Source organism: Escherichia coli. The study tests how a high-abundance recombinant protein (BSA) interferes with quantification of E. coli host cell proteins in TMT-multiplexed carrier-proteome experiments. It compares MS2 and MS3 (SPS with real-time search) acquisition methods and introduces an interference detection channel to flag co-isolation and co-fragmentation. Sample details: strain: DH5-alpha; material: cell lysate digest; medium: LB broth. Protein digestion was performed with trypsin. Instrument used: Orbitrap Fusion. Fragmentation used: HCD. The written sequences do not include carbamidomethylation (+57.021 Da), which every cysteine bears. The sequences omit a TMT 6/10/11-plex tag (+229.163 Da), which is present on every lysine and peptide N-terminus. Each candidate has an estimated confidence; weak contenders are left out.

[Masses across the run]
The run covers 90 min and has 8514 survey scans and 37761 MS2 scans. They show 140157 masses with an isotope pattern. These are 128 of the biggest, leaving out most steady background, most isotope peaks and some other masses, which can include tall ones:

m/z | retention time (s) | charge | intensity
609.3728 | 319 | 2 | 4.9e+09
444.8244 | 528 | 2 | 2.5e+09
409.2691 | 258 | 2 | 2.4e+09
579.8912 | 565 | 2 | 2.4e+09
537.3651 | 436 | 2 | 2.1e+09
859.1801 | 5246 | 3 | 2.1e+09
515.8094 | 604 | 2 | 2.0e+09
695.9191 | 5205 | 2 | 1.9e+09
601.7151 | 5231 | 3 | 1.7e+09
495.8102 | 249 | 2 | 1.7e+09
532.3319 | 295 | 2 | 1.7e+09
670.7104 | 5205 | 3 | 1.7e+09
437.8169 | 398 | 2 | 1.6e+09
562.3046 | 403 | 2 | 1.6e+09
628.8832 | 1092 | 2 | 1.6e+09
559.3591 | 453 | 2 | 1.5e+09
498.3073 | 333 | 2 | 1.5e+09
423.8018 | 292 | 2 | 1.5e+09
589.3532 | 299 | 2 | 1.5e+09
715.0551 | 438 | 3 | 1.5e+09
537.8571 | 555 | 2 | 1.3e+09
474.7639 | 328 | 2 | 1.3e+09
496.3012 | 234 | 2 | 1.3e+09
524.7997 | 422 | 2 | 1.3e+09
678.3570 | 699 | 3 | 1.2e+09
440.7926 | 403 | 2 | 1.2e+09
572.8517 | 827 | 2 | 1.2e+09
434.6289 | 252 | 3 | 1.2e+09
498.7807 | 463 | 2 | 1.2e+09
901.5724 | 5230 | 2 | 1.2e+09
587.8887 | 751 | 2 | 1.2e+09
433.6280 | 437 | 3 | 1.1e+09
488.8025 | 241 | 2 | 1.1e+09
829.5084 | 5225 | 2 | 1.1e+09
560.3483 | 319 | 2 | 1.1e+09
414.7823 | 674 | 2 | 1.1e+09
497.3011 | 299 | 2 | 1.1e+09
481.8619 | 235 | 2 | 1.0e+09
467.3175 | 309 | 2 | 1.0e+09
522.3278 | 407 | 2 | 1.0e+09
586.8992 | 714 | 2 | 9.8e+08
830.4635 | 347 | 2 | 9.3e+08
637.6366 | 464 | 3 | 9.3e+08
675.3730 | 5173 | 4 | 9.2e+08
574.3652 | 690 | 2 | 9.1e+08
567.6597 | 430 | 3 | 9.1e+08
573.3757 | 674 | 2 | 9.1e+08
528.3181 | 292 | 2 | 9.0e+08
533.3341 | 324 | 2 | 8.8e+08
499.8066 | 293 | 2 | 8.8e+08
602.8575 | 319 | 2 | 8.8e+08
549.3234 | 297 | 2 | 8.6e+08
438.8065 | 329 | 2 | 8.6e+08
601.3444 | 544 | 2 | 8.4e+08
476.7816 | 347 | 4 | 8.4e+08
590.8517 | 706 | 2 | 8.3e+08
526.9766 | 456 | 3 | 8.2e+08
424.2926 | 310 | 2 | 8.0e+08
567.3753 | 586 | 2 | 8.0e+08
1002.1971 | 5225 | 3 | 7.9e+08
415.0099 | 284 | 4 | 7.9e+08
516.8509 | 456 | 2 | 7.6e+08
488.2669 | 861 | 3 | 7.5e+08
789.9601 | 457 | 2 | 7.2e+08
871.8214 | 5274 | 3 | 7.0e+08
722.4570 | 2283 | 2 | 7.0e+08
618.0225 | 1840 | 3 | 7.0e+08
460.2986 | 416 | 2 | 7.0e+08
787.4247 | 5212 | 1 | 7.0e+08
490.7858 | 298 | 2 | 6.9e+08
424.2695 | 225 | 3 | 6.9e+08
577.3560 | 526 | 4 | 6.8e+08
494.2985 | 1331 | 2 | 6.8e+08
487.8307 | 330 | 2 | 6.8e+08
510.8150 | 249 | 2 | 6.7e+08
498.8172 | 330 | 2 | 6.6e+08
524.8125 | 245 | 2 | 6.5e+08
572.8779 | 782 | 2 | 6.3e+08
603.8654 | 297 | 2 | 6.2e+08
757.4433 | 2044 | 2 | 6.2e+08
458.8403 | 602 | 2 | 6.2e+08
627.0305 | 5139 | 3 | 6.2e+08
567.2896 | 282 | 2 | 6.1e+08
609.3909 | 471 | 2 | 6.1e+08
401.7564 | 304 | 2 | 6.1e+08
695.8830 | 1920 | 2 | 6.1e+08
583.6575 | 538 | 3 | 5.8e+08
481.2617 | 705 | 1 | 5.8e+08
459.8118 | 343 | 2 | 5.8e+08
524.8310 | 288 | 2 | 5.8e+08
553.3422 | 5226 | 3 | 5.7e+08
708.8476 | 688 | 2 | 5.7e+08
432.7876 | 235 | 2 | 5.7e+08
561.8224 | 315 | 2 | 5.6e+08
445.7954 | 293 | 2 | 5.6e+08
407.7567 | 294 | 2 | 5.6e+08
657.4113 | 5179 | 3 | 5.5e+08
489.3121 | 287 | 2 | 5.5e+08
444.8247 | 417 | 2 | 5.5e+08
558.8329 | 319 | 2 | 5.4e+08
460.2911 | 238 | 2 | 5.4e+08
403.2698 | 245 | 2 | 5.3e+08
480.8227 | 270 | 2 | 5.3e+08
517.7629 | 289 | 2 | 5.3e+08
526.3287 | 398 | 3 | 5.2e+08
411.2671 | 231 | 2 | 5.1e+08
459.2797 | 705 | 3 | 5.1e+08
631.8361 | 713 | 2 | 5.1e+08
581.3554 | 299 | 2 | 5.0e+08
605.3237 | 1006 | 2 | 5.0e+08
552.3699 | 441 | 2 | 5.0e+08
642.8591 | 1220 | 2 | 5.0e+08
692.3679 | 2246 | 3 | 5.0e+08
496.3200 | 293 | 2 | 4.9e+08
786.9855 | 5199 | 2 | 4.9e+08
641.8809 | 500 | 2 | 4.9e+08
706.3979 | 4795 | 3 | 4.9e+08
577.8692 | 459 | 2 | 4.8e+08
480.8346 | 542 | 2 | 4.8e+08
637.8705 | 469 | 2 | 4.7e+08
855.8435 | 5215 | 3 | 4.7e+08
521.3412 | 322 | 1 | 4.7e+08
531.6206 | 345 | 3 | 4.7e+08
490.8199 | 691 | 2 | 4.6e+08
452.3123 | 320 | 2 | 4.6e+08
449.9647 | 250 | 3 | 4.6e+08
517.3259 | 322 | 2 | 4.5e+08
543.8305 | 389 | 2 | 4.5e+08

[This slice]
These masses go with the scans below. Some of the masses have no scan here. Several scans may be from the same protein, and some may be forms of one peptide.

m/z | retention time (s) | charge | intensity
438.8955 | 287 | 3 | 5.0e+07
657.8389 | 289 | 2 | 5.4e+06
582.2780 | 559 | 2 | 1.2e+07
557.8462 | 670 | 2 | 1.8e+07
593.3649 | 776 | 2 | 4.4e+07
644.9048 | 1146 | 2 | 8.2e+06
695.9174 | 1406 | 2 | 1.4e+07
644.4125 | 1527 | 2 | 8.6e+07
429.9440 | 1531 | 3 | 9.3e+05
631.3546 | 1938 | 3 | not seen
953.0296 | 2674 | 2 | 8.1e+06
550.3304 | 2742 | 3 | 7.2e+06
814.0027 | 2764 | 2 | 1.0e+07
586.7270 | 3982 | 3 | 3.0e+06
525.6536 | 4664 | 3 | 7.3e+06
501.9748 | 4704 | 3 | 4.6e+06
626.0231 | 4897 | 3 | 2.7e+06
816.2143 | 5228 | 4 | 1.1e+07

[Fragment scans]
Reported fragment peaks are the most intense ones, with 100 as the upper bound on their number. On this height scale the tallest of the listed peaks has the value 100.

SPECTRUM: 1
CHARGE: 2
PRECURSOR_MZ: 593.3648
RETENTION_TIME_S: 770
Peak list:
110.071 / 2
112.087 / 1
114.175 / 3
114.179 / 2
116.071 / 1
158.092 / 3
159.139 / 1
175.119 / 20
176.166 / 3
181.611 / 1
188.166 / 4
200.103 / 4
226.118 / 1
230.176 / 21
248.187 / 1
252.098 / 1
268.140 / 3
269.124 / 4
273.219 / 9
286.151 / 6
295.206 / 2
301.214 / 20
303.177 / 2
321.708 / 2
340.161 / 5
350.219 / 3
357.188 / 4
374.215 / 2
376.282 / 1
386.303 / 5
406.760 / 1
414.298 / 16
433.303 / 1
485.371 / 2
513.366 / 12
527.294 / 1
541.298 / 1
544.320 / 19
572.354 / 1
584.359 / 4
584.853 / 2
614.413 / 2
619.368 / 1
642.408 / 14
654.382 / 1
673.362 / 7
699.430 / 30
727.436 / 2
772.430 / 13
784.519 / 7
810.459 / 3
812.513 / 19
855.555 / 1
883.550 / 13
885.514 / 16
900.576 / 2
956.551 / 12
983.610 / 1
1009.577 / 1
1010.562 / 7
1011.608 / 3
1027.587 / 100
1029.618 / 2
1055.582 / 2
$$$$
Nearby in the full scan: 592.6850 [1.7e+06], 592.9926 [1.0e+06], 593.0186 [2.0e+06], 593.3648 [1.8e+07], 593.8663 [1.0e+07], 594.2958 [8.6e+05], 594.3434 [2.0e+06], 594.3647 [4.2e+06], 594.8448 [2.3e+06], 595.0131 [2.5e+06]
Ions assigned: imm R-NH3 at 112.087, y1-NH3 at 158.092, y1 at 175.119, internal AQ at 200.103, y2-NH3 at 286.151, y2 at 303.177, y3-NH3 at 357.188, y3 at 374.215, a2 at 386.303, b2 at 414.298, a3 at 485.371, b3 at 513.366, y5-NH3 at 527.294, y5 at 544.320, precursor-H2O^2 at 584.359, precursor-NH3^2 at 584.853, a4 at 614.413, b4 at 642.408, y6 at 673.362, b5 at 699.430, y7 at 772.430, a6 at 784.519, b6 at 812.513, a7 at 855.555, b7 at 883.550, y8 at 885.514, a8 at 983.610, b8 at 1011.608
Hits:
  AIVEGLAQR (prob. 99%)

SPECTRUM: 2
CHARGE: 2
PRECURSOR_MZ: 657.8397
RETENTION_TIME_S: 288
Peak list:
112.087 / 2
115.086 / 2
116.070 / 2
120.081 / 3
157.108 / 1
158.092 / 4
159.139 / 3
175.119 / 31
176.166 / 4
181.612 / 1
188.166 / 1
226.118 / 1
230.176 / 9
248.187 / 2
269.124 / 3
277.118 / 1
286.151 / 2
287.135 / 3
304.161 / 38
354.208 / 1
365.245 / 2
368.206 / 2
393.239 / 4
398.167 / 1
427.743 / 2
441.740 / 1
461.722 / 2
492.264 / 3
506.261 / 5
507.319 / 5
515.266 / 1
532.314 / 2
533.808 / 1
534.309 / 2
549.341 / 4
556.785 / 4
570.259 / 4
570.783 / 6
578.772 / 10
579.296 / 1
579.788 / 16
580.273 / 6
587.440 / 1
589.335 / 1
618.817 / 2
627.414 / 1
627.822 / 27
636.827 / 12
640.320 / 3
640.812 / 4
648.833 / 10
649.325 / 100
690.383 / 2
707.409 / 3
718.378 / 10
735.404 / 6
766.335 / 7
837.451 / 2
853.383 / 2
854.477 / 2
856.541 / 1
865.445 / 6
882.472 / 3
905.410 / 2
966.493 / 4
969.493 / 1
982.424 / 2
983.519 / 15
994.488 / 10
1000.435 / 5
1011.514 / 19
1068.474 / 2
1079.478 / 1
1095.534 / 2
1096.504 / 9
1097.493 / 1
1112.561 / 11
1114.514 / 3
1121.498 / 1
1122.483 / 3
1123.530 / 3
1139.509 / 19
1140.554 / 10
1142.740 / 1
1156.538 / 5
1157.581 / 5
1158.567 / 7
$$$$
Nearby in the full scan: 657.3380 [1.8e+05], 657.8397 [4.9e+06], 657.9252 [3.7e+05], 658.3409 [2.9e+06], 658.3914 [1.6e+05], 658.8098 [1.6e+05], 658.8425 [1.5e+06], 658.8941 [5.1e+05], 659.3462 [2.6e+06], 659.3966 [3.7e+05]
Ions assigned: imm R-NH3 at 112.087, imm F at 120.081, y1-H2O at 157.108, y1-NH3 at 158.092, y1 at 175.119, internal EF at 277.118, y2-H2O at 286.151, y2-NH3 at 287.135, y2 at 304.161, a1 at 365.245, b4^2 at 368.206, b1 at 393.239, b5^2 at 441.740, y7^2 at 461.722, b6^2 at 506.261, b2-NH3 at 532.314, b2 at 549.341, b7^2 at 570.783, y4 at 580.273, b3-NH3 at 589.335, precursor-H2O^2 at 648.833, precursor-NH3^2 at 649.325, a4 at 707.409, b4-NH3 at 718.378, b4 at 735.404, y6 at 766.335, a5 at 854.477, b5-NH3 at 865.445, b5 at 882.472, y7-NH3 at 905.410, a6 at 983.519, b6-NH3 at 994.488, b6 at 1011.514, a7 at 1112.561, b7-NH3 at 1123.530, b7 at 1140.554
Hits:
  YRGEFEER (prob. 98%)

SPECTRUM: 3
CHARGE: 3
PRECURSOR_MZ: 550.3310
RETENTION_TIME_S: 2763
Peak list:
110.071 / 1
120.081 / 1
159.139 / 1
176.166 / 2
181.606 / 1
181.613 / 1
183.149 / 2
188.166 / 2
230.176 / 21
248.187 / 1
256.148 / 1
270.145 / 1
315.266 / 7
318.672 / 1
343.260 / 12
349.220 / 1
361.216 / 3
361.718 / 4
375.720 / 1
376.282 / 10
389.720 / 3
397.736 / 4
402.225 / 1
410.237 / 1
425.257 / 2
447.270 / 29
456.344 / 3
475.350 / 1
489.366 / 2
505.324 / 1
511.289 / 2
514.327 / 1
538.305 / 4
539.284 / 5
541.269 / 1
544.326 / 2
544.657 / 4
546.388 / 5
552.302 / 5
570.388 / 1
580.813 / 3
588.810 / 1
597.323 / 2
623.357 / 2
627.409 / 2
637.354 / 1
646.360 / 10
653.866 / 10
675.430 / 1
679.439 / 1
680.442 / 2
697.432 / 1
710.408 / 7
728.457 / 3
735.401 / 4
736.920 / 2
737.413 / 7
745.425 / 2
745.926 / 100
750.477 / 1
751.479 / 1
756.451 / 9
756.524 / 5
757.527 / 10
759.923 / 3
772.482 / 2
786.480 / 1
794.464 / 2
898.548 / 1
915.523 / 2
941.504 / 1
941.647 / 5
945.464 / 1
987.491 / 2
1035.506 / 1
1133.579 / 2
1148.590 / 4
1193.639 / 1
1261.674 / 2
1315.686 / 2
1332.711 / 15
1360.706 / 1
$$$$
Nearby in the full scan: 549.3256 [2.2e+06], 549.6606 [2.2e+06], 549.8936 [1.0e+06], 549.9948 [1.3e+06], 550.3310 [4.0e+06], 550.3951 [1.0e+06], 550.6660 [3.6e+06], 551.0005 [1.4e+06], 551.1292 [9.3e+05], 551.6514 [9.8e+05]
Ions assigned: nothing assigned
Hits: unidentified

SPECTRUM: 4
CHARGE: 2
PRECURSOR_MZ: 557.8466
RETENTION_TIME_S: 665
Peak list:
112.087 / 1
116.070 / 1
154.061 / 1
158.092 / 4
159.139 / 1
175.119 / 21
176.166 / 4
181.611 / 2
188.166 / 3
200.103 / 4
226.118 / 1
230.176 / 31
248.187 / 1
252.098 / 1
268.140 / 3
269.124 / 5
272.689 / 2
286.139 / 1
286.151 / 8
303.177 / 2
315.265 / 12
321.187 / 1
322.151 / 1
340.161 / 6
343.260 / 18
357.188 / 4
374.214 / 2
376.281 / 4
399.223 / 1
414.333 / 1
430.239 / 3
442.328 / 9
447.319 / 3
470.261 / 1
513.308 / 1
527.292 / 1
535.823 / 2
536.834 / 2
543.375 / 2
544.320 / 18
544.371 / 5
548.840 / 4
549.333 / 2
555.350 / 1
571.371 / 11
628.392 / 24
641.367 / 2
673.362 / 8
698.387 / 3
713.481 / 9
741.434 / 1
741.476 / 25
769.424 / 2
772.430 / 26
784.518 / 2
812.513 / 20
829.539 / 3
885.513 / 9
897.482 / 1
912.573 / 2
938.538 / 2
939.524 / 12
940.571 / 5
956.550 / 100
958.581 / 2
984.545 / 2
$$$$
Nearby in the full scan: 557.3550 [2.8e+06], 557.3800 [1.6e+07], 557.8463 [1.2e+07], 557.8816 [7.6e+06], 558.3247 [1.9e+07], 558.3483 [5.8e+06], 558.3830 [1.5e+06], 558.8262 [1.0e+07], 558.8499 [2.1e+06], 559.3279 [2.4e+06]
Relative to scan 1, this peptide measures about 71.04 Da lighter. The peaks in common include that scan's y1, y2, y3, y5, y6 and y7. Shifted by that mass: that scan's b2 to 343.260 (b1 here), b3 to 442.328 (b2 here), b4 to 571.371 (b3 here), b5 to 628.392 (b4 here), b6 to 741.476 (b5 here).
Ions assigned: imm R-NH3 at 112.087, y1-NH3 at 158.092, y1 at 175.119, internal AQ at 200.103, internal VEG at 286.139, y2-NH3 at 286.151, y2 at 303.177, a1 at 315.265, b1 at 343.260, y3-NH3 at 357.188, y3 at 374.214, internal VEGL at 399.223, a2 at 414.333, b2 at 442.328, y5-NH3 at 527.292, a3 at 543.375, y5 at 544.320, precursor-H2O^2 at 548.840, precursor-NH3^2 at 549.333, b3 at 571.371, b4 at 628.392, y6 at 673.362, a5 at 713.481, b5 at 741.476, y7 at 772.430, a6 at 784.518, b6 at 812.513, a7 at 912.573, b7 at 940.571
Hits:
  IVEGLAQR (prob. 99%)

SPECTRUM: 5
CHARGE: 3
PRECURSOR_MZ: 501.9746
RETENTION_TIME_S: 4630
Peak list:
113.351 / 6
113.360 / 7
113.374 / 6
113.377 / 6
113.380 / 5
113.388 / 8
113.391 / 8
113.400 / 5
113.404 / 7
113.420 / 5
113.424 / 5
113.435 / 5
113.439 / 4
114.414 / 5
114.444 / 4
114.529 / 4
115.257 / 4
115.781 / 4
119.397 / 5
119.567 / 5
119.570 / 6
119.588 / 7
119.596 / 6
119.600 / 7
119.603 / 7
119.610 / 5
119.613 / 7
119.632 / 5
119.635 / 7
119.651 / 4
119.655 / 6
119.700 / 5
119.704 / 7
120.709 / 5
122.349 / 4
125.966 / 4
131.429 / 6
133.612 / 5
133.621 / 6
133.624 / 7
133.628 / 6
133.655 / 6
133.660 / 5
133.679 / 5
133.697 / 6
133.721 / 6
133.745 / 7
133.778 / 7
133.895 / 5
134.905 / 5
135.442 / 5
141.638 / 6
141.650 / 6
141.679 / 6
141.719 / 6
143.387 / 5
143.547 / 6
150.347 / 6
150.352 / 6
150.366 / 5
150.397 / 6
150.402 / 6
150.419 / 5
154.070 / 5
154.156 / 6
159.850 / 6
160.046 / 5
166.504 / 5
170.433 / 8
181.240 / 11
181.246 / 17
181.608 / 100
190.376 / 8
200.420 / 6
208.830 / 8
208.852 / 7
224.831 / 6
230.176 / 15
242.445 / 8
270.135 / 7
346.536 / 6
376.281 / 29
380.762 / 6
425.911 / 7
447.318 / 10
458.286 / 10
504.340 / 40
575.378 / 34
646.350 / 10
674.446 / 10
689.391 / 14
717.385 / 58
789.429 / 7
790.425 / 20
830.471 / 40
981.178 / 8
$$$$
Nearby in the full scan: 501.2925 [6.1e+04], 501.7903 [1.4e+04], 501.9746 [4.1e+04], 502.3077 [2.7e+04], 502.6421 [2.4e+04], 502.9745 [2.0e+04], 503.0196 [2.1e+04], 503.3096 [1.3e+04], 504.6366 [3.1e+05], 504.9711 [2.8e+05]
Ions assigned: y1 at 376.281, y2 at 447.318, b2 at 458.286, y3 at 504.340, y4 at 575.378, b4 at 646.350, y5 at 674.446, a5 at 689.391, b5 at 717.385, b6 at 830.471
Hits:
  LDMGALVAGAK (prob. 99%)

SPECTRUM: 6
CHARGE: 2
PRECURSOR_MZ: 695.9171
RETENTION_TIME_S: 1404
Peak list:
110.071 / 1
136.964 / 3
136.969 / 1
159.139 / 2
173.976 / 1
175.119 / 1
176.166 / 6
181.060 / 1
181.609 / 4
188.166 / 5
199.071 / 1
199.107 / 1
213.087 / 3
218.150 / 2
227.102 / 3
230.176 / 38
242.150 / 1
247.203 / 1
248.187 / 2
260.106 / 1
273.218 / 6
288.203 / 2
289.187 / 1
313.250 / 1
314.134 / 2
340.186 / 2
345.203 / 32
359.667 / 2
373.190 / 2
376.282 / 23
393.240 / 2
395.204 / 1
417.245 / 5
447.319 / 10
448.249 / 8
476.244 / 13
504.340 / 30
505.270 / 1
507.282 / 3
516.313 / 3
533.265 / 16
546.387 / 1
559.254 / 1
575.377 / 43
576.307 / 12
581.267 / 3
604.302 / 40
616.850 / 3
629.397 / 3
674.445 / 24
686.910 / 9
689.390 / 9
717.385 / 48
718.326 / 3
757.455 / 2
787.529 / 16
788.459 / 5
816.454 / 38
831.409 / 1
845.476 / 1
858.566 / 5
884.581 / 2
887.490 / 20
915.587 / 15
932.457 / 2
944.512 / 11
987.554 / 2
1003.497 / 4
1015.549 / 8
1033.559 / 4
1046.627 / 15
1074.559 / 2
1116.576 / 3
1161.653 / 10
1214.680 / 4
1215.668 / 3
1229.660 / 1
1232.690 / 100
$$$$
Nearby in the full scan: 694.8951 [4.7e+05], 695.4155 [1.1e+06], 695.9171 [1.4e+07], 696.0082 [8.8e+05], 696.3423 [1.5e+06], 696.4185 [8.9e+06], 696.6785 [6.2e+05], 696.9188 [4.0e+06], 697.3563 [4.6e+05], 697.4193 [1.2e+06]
Relative to scan 5, the neutral mass is about 113.08 Da lighter. Shared peaks include that scan's y1, y2, y3, y4 and y5. Shifted by that mass: that scan's b2 to 345.203 (b1 here), b4 to 533.265 (b3 here), b5 to 604.302 (b4 here), b6 to 717.385 (b5 here).
Ions assigned: internal GAL at 242.150, internal MGA at 260.106, b1 at 345.203, y1 at 376.282, y2 at 447.319, a2 at 448.249, b2 at 476.244, y3 at 504.340, a3 at 505.270, b3 at 533.265, y4 at 575.377, a4 at 576.307, b4 at 604.302, y5 at 674.445, precursor-H2O^2 at 686.910, a5 at 689.390, b5 at 717.385, y6 at 787.529, a6 at 788.459, b6 at 816.454, y7 at 858.566, b7 at 887.490, y8 at 915.587, b8 at 944.512, a9 at 987.554, b9 at 1015.549, y9 at 1046.627
Hits:
  DMGALVAGAK (prob. 99%)

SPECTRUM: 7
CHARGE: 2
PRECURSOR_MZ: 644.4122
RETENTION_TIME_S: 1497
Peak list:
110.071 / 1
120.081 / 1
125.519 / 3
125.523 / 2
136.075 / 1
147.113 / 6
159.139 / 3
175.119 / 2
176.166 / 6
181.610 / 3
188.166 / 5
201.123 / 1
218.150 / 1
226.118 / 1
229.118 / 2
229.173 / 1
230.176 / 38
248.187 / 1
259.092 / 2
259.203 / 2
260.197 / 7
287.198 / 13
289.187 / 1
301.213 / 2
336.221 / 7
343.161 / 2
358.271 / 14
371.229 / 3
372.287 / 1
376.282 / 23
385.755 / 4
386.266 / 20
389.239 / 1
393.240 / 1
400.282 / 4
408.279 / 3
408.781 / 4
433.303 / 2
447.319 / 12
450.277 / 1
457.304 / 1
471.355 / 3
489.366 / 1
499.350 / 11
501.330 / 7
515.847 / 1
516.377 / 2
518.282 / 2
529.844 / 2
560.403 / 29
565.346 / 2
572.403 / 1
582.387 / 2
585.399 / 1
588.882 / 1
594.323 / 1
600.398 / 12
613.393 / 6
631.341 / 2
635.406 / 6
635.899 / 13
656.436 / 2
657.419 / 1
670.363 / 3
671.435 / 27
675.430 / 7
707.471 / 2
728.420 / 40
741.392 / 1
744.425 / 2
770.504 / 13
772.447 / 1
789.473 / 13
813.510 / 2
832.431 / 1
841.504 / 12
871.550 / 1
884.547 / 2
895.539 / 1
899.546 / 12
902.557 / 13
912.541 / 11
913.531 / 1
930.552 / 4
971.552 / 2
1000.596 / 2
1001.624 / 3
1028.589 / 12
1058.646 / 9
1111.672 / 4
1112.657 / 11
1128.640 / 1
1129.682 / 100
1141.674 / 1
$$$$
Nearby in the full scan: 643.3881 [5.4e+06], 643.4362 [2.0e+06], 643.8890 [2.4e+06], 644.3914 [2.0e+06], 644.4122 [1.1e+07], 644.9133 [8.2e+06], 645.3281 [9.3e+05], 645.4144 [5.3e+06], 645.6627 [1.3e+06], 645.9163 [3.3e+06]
Ions assigned: a1 at 259.203, b1 at 287.198, a2 at 358.271, y1 at 376.282, b2 at 386.266, y2 at 447.319, a3 at 471.355, b3 at 499.350, y3 at 560.403, a4 at 585.399, b4 at 613.393, precursor-H2O^2 at 635.406, precursor-NH3^2 at 635.899, y4-H2O at 657.419, y4 at 675.430, b5 at 728.420, y5-NH3 at 772.447, y5 at 789.473, a6 at 813.510, b6 at 841.504, y6-H2O at 884.547, y6 at 902.557, b7 at 912.541, y7 at 1001.624
Hits:
  GVLNDLAK (prob. 98%)

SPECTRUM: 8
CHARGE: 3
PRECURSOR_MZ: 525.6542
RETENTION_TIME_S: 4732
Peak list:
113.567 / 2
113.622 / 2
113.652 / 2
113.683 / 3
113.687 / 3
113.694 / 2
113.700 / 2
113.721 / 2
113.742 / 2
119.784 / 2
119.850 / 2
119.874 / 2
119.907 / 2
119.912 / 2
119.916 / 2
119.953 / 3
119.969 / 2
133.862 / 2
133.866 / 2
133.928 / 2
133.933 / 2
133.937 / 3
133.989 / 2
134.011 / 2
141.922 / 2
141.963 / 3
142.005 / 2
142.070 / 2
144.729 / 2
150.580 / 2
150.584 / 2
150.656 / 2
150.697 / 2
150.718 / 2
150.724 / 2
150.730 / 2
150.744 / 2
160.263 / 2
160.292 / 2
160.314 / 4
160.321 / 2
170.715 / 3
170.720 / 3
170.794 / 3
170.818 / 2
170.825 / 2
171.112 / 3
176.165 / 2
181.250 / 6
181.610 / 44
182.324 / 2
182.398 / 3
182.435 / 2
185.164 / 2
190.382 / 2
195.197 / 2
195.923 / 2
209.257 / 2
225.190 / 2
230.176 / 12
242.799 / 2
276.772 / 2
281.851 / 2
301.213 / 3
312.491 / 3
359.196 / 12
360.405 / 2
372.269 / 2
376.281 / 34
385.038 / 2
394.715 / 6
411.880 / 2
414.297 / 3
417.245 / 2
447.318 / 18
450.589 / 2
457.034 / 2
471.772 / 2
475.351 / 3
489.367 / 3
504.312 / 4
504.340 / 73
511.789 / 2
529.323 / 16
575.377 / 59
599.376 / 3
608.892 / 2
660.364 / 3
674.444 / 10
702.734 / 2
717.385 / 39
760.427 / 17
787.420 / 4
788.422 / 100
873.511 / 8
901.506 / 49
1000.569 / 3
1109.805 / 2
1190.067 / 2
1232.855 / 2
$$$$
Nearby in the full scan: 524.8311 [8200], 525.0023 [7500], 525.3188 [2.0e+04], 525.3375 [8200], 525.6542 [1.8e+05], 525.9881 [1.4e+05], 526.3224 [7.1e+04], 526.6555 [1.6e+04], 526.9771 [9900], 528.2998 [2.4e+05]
Compared with scan 5, the neutral mass is about 71.04 Da heavier. Shared peaks include scan 5's y1, y2, y3, y4 and y5. Moved by the same mass: scan 5's b2 to 529.323 (b3 here), b4 to 717.385 (b5 here), b5 to 788.422 (b6 here), b6 to 901.506 (b7 here).
Ions assigned: b1 at 301.213, y1 at 376.281, b2 at 414.297, y2 at 447.318, y3 at 504.340, b3 at 529.323, y4 at 575.377, b4 at 660.364, y5 at 674.444, b5 at 717.385, a6 at 760.427, b6 at 788.422, a7 at 873.511, b7 at 901.506, b8 at 1000.569
Hits:
  ALDMGALVAGAK (prob. 99%)

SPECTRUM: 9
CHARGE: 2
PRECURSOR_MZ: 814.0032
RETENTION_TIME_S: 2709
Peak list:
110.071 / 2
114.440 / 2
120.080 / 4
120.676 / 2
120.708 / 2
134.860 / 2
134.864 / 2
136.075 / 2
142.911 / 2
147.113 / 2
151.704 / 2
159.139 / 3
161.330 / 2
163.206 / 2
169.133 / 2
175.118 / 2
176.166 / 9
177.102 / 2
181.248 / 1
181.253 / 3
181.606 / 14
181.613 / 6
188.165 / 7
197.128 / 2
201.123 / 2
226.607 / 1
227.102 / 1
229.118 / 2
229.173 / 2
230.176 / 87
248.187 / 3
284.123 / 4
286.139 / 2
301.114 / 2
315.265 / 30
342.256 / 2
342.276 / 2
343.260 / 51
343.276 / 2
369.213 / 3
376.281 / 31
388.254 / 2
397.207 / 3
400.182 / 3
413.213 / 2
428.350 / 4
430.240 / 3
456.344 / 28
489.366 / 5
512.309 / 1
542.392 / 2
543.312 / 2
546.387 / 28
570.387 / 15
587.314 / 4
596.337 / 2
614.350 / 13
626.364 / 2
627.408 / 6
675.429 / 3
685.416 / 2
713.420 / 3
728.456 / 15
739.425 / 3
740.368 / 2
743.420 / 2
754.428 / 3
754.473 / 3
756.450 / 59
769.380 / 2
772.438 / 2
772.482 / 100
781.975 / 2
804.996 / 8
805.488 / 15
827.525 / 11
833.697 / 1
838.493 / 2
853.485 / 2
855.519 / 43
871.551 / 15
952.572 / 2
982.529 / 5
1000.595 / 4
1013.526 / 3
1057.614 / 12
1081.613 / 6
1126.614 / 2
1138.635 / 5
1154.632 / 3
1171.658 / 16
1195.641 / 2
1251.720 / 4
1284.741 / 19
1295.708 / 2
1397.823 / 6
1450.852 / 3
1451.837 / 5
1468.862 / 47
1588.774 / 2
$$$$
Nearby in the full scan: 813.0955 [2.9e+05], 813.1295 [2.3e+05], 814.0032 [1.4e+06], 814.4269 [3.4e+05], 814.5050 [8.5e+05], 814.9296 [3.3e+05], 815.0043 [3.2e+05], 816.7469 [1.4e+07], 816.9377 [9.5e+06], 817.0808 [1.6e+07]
Ions assigned: internal VP-CO at 169.133, internal VP at 197.128, internal EV-CO at 201.123, internal PE at 227.102, internal EV at 229.118, internal GEV at 286.139, internal NGE at 301.114, a1 at 315.265, b1 at 343.260, y1 at 376.281, internal NGEV at 400.182, a2 at 428.350, b2 at 456.344, y2 at 489.366, a3 at 542.392, y3 at 546.387, b3 at 570.387, b4 at 627.408, y4 at 675.429, a5 at 728.456, b5-NH3 at 739.425, y5-H2O at 754.473, b5 at 756.450, y5 at 772.482, precursor-H2O^2 at 804.996, precursor-NH3^2 at 805.488, a6 at 827.525, b6-NH3 at 838.493, b6 at 855.519, y6 at 871.551, b7 at 952.572, y7 at 1000.595, y8 at 1057.614, b8 at 1081.613, b9 at 1138.635, y9-NH3 at 1154.632, y9 at 1171.658, b10 at 1251.720, y10 at 1284.741
Hits:
  IINGEVPEGLK (prob. 99%)

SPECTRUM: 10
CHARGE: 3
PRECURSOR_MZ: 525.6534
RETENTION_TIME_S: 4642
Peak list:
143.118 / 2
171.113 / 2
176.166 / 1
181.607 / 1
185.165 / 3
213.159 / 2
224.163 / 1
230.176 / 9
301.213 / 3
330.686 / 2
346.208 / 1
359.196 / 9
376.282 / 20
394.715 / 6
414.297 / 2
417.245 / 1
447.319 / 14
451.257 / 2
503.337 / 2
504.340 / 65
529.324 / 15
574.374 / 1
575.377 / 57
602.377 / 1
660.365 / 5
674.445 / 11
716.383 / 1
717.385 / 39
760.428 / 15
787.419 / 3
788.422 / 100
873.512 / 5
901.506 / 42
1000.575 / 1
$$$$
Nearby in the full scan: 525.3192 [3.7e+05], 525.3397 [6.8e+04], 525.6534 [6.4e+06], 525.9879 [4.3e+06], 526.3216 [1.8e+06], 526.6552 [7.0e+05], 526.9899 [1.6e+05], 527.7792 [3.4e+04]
The same precursor as scan 8, but 2 min earlier. The peaks in common include that scan's b6, b7, b8, y1, y2, y3, y4 and y5.
Ions assigned: y2^2 at 224.163, b1 at 301.213, y1 at 376.282, b2 at 414.297, y2 at 447.319, y3 at 504.340, b3 at 529.324, y4 at 575.377, b4 at 660.365, y5 at 674.445, b5 at 717.385, a6 at 760.428, b6 at 788.422, a7 at 873.512, b7 at 901.506, b8 at 1000.575
Hits:
  ALDMGALVAGAK (prob. 99%)

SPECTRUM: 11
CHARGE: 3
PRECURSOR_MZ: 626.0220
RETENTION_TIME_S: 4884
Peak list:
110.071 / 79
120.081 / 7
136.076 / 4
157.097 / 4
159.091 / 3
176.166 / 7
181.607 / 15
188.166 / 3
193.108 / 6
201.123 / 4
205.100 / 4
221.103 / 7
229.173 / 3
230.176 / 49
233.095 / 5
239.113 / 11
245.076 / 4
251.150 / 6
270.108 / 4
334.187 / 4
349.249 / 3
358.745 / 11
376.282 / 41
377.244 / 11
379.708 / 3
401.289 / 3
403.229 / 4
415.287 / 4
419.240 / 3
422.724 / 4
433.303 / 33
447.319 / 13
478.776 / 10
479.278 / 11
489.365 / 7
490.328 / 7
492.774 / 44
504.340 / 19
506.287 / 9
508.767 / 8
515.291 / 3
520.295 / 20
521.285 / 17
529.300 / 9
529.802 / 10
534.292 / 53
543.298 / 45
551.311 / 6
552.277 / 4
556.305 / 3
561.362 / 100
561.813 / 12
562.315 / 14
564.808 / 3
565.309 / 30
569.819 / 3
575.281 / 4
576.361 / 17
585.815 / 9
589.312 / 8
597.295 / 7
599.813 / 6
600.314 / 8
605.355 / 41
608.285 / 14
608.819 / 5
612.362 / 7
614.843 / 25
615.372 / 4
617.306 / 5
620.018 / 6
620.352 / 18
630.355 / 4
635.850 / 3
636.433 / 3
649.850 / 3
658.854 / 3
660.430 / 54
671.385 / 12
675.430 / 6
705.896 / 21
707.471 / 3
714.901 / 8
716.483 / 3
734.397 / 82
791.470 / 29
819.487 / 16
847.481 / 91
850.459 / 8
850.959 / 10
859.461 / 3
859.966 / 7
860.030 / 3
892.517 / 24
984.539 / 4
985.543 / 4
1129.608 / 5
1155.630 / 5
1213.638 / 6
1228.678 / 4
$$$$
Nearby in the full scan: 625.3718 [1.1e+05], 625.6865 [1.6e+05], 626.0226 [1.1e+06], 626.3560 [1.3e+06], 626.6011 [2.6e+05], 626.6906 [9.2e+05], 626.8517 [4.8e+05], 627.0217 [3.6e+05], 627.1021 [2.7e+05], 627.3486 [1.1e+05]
Ions assigned: imm H at 110.071, imm F at 120.081, internal VG at 157.097, internal TM-CO at 205.100, internal HT-H2O at 221.103, internal TM at 233.095, internal HT at 239.113, internal DE at 245.076, internal LH at 251.150, a1 at 349.249, y1 at 376.282, b1 at 377.244, y2-H2O at 415.287, y2 at 433.303, b2 at 490.328, b6^2 at 492.774, y3 at 504.340, y8-H2O^2 at 506.287, y8^2 at 515.291, b7-H2O^2 at 534.292, b7^2 at 543.298, y4 at 561.362, b8-H2O^2 at 599.813, b8-H2O^2 iso1 at 600.314, b3 at 605.355, b8^2 at 608.819, precursor-H2O^3 at 620.018, precursor-NH3^3 at 620.352, y5 at 660.430, b4 at 734.397, y6 at 791.470, a5 at 819.487, b5 at 847.481, y7 at 892.517, b6 at 984.539, b6 iso1 at 985.543
Hits:
  FIDELHTMVGAGK (prob. 99%)

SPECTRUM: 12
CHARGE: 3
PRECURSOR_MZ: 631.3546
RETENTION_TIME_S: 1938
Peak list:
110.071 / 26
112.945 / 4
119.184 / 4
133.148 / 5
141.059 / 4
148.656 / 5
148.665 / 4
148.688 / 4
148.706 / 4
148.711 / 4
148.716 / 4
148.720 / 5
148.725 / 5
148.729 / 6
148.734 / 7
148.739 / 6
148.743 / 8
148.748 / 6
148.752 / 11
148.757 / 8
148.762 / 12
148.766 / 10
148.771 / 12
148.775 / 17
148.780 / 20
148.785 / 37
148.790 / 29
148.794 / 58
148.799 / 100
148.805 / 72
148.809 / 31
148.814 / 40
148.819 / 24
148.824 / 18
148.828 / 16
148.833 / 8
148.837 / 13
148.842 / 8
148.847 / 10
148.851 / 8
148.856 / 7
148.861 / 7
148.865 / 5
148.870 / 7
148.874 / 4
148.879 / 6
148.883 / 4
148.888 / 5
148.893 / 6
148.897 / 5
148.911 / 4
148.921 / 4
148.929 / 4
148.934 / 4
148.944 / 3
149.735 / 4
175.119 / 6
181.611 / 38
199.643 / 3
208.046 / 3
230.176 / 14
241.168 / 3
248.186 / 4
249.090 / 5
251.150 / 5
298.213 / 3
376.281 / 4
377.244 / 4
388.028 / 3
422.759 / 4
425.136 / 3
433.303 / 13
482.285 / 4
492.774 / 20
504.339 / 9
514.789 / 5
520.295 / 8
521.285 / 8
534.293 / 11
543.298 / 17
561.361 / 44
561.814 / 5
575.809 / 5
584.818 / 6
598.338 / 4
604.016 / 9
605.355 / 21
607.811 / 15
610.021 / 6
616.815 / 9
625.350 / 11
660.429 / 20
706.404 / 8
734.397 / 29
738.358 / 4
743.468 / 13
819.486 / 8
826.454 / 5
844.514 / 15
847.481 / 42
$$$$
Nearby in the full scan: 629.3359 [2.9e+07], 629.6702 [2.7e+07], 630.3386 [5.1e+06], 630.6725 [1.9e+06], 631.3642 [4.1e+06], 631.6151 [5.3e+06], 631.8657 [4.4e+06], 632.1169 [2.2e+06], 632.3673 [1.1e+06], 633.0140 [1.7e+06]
Relative to scan 11, the neutral mass is about 16.00 Da heavier. Recurring here: that scan's b5, b6^2, b7^2, y1, y2, y3, y4 and y5. Moved by the same mass, divided by the ion's charge: that scan's b8^2 to 616.815.
Ions assigned: imm H at 110.071, y1 at 376.281, b1 at 377.244, y2 at 433.303, b6^2 at 492.774, y3 at 504.339, b7-H2O^2 at 534.293, b7^2 at 543.298, y4 at 561.361, b3 at 605.355, b8-H2O^2 at 607.811, precursor-CH4SO^3 at 610.021, b8^2 at 616.815, precursor-H2O^3 at 625.350, y5 at 660.429, a4 at 706.404, b4 at 734.397, y6-CH4SO at 743.468, a5 at 819.486, y7-CH4SO at 844.514, b5 at 847.481
Hits:
  FIDELHTM(+15.99)VGAGK (prob. 99%)

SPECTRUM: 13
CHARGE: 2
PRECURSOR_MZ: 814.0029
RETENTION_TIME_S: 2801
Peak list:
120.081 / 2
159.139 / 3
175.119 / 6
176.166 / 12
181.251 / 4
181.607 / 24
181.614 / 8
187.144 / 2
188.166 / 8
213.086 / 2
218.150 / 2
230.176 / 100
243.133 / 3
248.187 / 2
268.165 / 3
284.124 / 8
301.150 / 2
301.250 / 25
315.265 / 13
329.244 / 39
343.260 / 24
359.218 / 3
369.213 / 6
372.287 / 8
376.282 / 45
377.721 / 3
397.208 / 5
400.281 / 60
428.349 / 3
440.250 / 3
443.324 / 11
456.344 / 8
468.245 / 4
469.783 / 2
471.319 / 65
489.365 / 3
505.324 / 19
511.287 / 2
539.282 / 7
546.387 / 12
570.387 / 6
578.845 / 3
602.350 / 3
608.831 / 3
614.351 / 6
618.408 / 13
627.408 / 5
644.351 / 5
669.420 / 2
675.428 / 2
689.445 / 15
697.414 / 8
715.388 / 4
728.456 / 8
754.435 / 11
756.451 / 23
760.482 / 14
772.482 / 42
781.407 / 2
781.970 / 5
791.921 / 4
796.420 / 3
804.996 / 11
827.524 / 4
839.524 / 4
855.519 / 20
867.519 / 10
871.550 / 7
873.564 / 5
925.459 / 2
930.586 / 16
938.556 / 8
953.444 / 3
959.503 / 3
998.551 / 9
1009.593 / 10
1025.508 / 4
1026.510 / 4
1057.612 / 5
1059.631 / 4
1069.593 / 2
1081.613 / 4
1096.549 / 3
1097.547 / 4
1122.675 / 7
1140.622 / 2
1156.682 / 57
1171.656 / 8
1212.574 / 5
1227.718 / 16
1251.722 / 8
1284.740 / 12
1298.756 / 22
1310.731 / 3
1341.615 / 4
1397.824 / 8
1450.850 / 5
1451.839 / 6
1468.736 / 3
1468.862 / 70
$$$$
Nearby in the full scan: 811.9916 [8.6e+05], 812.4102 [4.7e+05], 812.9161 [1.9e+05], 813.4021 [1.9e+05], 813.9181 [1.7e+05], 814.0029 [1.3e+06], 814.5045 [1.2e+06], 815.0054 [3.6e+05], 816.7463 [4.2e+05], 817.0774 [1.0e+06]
The same precursor as scan 9, but 2 min later. The peaks in common include that scan's y2, y3, y4, y5, y6, y8, y9 and y10.
Ions assigned: internal PEG at 284.124, a1 at 315.265, b1 at 343.260, y1 at 376.282, internal PEGL at 397.208, a2 at 428.349, b2 at 456.344, y2 at 489.365, y3 at 546.387, b3 at 570.387, b4 at 627.408, y4 at 675.428, a5 at 728.456, b5 at 756.451, y5 at 772.482, precursor-H2O^2 at 804.996, a6 at 827.524, b6 at 855.519, y6 at 871.550, y8 at 1057.612, b8 at 1081.613, y9 at 1171.656, b10 at 1251.722, y10 at 1284.740
Hits:
  IINGEVPEGLK (prob. 99%)

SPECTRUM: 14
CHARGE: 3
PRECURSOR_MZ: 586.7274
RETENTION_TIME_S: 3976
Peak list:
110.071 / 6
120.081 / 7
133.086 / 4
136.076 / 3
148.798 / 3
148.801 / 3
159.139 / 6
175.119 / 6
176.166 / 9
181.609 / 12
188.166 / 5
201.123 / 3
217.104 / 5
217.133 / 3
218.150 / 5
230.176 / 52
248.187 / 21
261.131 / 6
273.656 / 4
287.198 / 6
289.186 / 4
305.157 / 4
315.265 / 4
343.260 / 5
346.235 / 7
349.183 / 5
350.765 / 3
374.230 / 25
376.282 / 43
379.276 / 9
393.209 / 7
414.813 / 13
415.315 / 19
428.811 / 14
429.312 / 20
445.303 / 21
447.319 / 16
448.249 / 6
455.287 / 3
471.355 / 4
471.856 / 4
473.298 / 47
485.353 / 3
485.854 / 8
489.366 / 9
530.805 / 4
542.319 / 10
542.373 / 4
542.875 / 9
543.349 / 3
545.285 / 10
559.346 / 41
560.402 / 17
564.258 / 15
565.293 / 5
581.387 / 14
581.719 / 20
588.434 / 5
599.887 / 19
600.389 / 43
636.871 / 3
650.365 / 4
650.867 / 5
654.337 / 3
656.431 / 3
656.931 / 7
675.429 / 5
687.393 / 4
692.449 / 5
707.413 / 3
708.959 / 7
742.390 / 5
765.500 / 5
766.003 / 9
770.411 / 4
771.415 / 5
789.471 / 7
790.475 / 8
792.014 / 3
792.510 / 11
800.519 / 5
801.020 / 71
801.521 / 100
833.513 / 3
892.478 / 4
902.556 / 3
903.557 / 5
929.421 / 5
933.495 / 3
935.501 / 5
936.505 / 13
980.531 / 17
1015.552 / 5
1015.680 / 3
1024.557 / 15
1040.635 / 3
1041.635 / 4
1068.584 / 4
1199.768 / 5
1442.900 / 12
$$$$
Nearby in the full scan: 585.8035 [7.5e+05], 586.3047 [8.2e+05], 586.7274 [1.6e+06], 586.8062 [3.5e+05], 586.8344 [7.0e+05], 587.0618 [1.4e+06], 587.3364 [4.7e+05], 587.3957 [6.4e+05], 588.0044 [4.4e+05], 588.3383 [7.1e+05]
Against scan 7, this peptide measures about 470.35 Da heavier. Recurring here: that scan's y1, y2, y3, y4, y5 and y6.
Ions assigned: a1 at 315.265, b1 at 343.260, b2^2 at 350.765, y1 at 376.282, b3^2 at 379.276, b4^2 at 428.811, y2 at 447.319, b5^2 at 485.353, b6^2 at 542.373, y3 at 560.402, b7^2 at 599.887, b8^2 at 656.431, y4 at 675.429, y5 at 789.471, y6 at 902.556, y8-H2O at 1040.635, y8-NH3 at 1041.635
Hits:
  LKGVLNDLAK (prob. 90%)

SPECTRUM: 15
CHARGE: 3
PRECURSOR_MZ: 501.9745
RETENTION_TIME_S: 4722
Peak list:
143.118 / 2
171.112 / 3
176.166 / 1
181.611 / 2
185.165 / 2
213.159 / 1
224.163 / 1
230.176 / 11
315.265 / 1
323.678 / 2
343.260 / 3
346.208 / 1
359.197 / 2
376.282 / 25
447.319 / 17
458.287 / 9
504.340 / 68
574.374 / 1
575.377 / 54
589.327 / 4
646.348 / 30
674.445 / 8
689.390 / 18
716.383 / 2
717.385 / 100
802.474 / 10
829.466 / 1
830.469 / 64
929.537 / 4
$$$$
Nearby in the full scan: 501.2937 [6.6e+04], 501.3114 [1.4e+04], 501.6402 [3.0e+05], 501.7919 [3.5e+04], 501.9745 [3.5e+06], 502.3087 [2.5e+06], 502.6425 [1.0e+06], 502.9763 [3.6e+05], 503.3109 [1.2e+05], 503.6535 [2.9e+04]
Same precursor as scan 5, but 2 min later. Shared peaks include scan 5's b4, b5, b6, y1, y2, y3, y4 and y5.
Ions assigned: internal VA-CO at 143.118, internal VA at 171.112, y2^2 at 224.163, a1 at 315.265, b1 at 343.260, y1 at 376.282, y2 at 447.319, b2 at 458.287, y3 at 504.340, y4 at 575.377, b3 at 589.327, b4 at 646.348, y5 at 674.445, a5 at 689.390, b5 at 717.385, a6 at 802.474, b6 at 830.469, b7 at 929.537
Hits:
  LDMGALVAGAK (prob. 99%)

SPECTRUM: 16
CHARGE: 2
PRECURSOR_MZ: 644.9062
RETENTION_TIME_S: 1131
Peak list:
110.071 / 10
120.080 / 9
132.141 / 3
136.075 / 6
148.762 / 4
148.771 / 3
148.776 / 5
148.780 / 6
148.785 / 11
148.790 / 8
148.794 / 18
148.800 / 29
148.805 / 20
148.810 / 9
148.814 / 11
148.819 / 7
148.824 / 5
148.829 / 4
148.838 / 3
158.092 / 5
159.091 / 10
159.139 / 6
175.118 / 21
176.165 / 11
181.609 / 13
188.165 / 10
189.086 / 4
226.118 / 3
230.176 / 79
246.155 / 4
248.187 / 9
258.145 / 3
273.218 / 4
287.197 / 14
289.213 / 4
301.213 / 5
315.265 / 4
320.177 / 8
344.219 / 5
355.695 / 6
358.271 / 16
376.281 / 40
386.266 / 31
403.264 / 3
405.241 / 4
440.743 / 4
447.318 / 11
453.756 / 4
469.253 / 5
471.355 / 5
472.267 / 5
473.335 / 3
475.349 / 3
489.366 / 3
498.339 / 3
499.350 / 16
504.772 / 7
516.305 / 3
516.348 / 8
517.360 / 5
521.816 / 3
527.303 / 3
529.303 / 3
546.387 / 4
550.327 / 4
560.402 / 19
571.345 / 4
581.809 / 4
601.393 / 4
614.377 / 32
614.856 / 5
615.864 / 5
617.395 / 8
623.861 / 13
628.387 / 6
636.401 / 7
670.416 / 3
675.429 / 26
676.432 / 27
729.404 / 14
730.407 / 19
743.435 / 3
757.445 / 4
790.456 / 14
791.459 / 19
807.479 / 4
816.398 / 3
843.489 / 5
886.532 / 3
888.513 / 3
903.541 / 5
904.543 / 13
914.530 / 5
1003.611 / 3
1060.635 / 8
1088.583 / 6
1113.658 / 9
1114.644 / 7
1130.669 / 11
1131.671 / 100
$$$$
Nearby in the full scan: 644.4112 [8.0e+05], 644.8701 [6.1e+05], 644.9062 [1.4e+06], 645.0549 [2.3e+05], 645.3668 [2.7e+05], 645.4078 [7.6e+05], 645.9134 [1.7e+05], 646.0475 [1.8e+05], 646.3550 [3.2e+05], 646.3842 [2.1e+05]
Compared with scan 7, this peptide measures about 0.99 Da heavier. Shared peaks include that scan's b1, b2, b3, y1, y2, y3 and y4. Shifted by that mass: that scan's b4 to 614.377, b5 to 729.404, y5 to 790.456, y6 to 903.541.
Ions assigned: b1 at 287.197, a2 at 358.271, y1 at 376.281, b2 at 386.266, y2 at 447.318, a3 at 471.355, b3 at 499.350, y3 at 560.402, b4 at 614.377, precursor-NH3^2 at 636.401, y4 at 675.429, b5 at 729.404, y5 at 790.456, y6 at 903.541
Hits:
  GVLN(+0.98)DLAK (prob. 99%)

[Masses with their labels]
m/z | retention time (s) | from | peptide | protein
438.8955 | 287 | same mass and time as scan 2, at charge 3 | YRGEFEER | clpB
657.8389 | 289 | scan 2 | YRGEFEER | clpB
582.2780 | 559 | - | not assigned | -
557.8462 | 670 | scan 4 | IVEGLAQR | clpB
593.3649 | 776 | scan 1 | AIVEGLAQR | clpB
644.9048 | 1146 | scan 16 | GVLN(+0.98)DLAK | clpB (or a close relative)
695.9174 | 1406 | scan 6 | DMGALVAGAK | clpB
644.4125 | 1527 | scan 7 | GVLNDLAK | clpB (or a close relative)
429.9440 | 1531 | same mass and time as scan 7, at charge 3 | GVLNDLAK | clpB (or a close relative)
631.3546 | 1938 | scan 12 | FIDELHTM(+15.99)VGAGK | clpB
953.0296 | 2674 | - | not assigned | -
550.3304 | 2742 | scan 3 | not assigned | -
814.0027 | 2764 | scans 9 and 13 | IINGEVPEGLK | clpB
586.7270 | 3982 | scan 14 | LKGVLNDLAK | clpB
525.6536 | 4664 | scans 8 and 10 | ALDMGALVAGAK | clpB
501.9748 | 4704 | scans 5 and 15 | LDMGALVAGAK | clpB
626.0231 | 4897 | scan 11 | FIDELHTMVGAGK | clpB
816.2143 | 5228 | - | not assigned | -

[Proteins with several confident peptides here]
- Scans 1, 2, 4, 5, 6, 7, 8, 9, 10, 11, 12, 13, 14, 15 and 16: 10 peptides of Chaperone protein ClpB (clpB, P63285). These scans cover residues 214-233, 239-268 and 276-288 of its 857 residues. 1 of the peptides could also come from a close relative.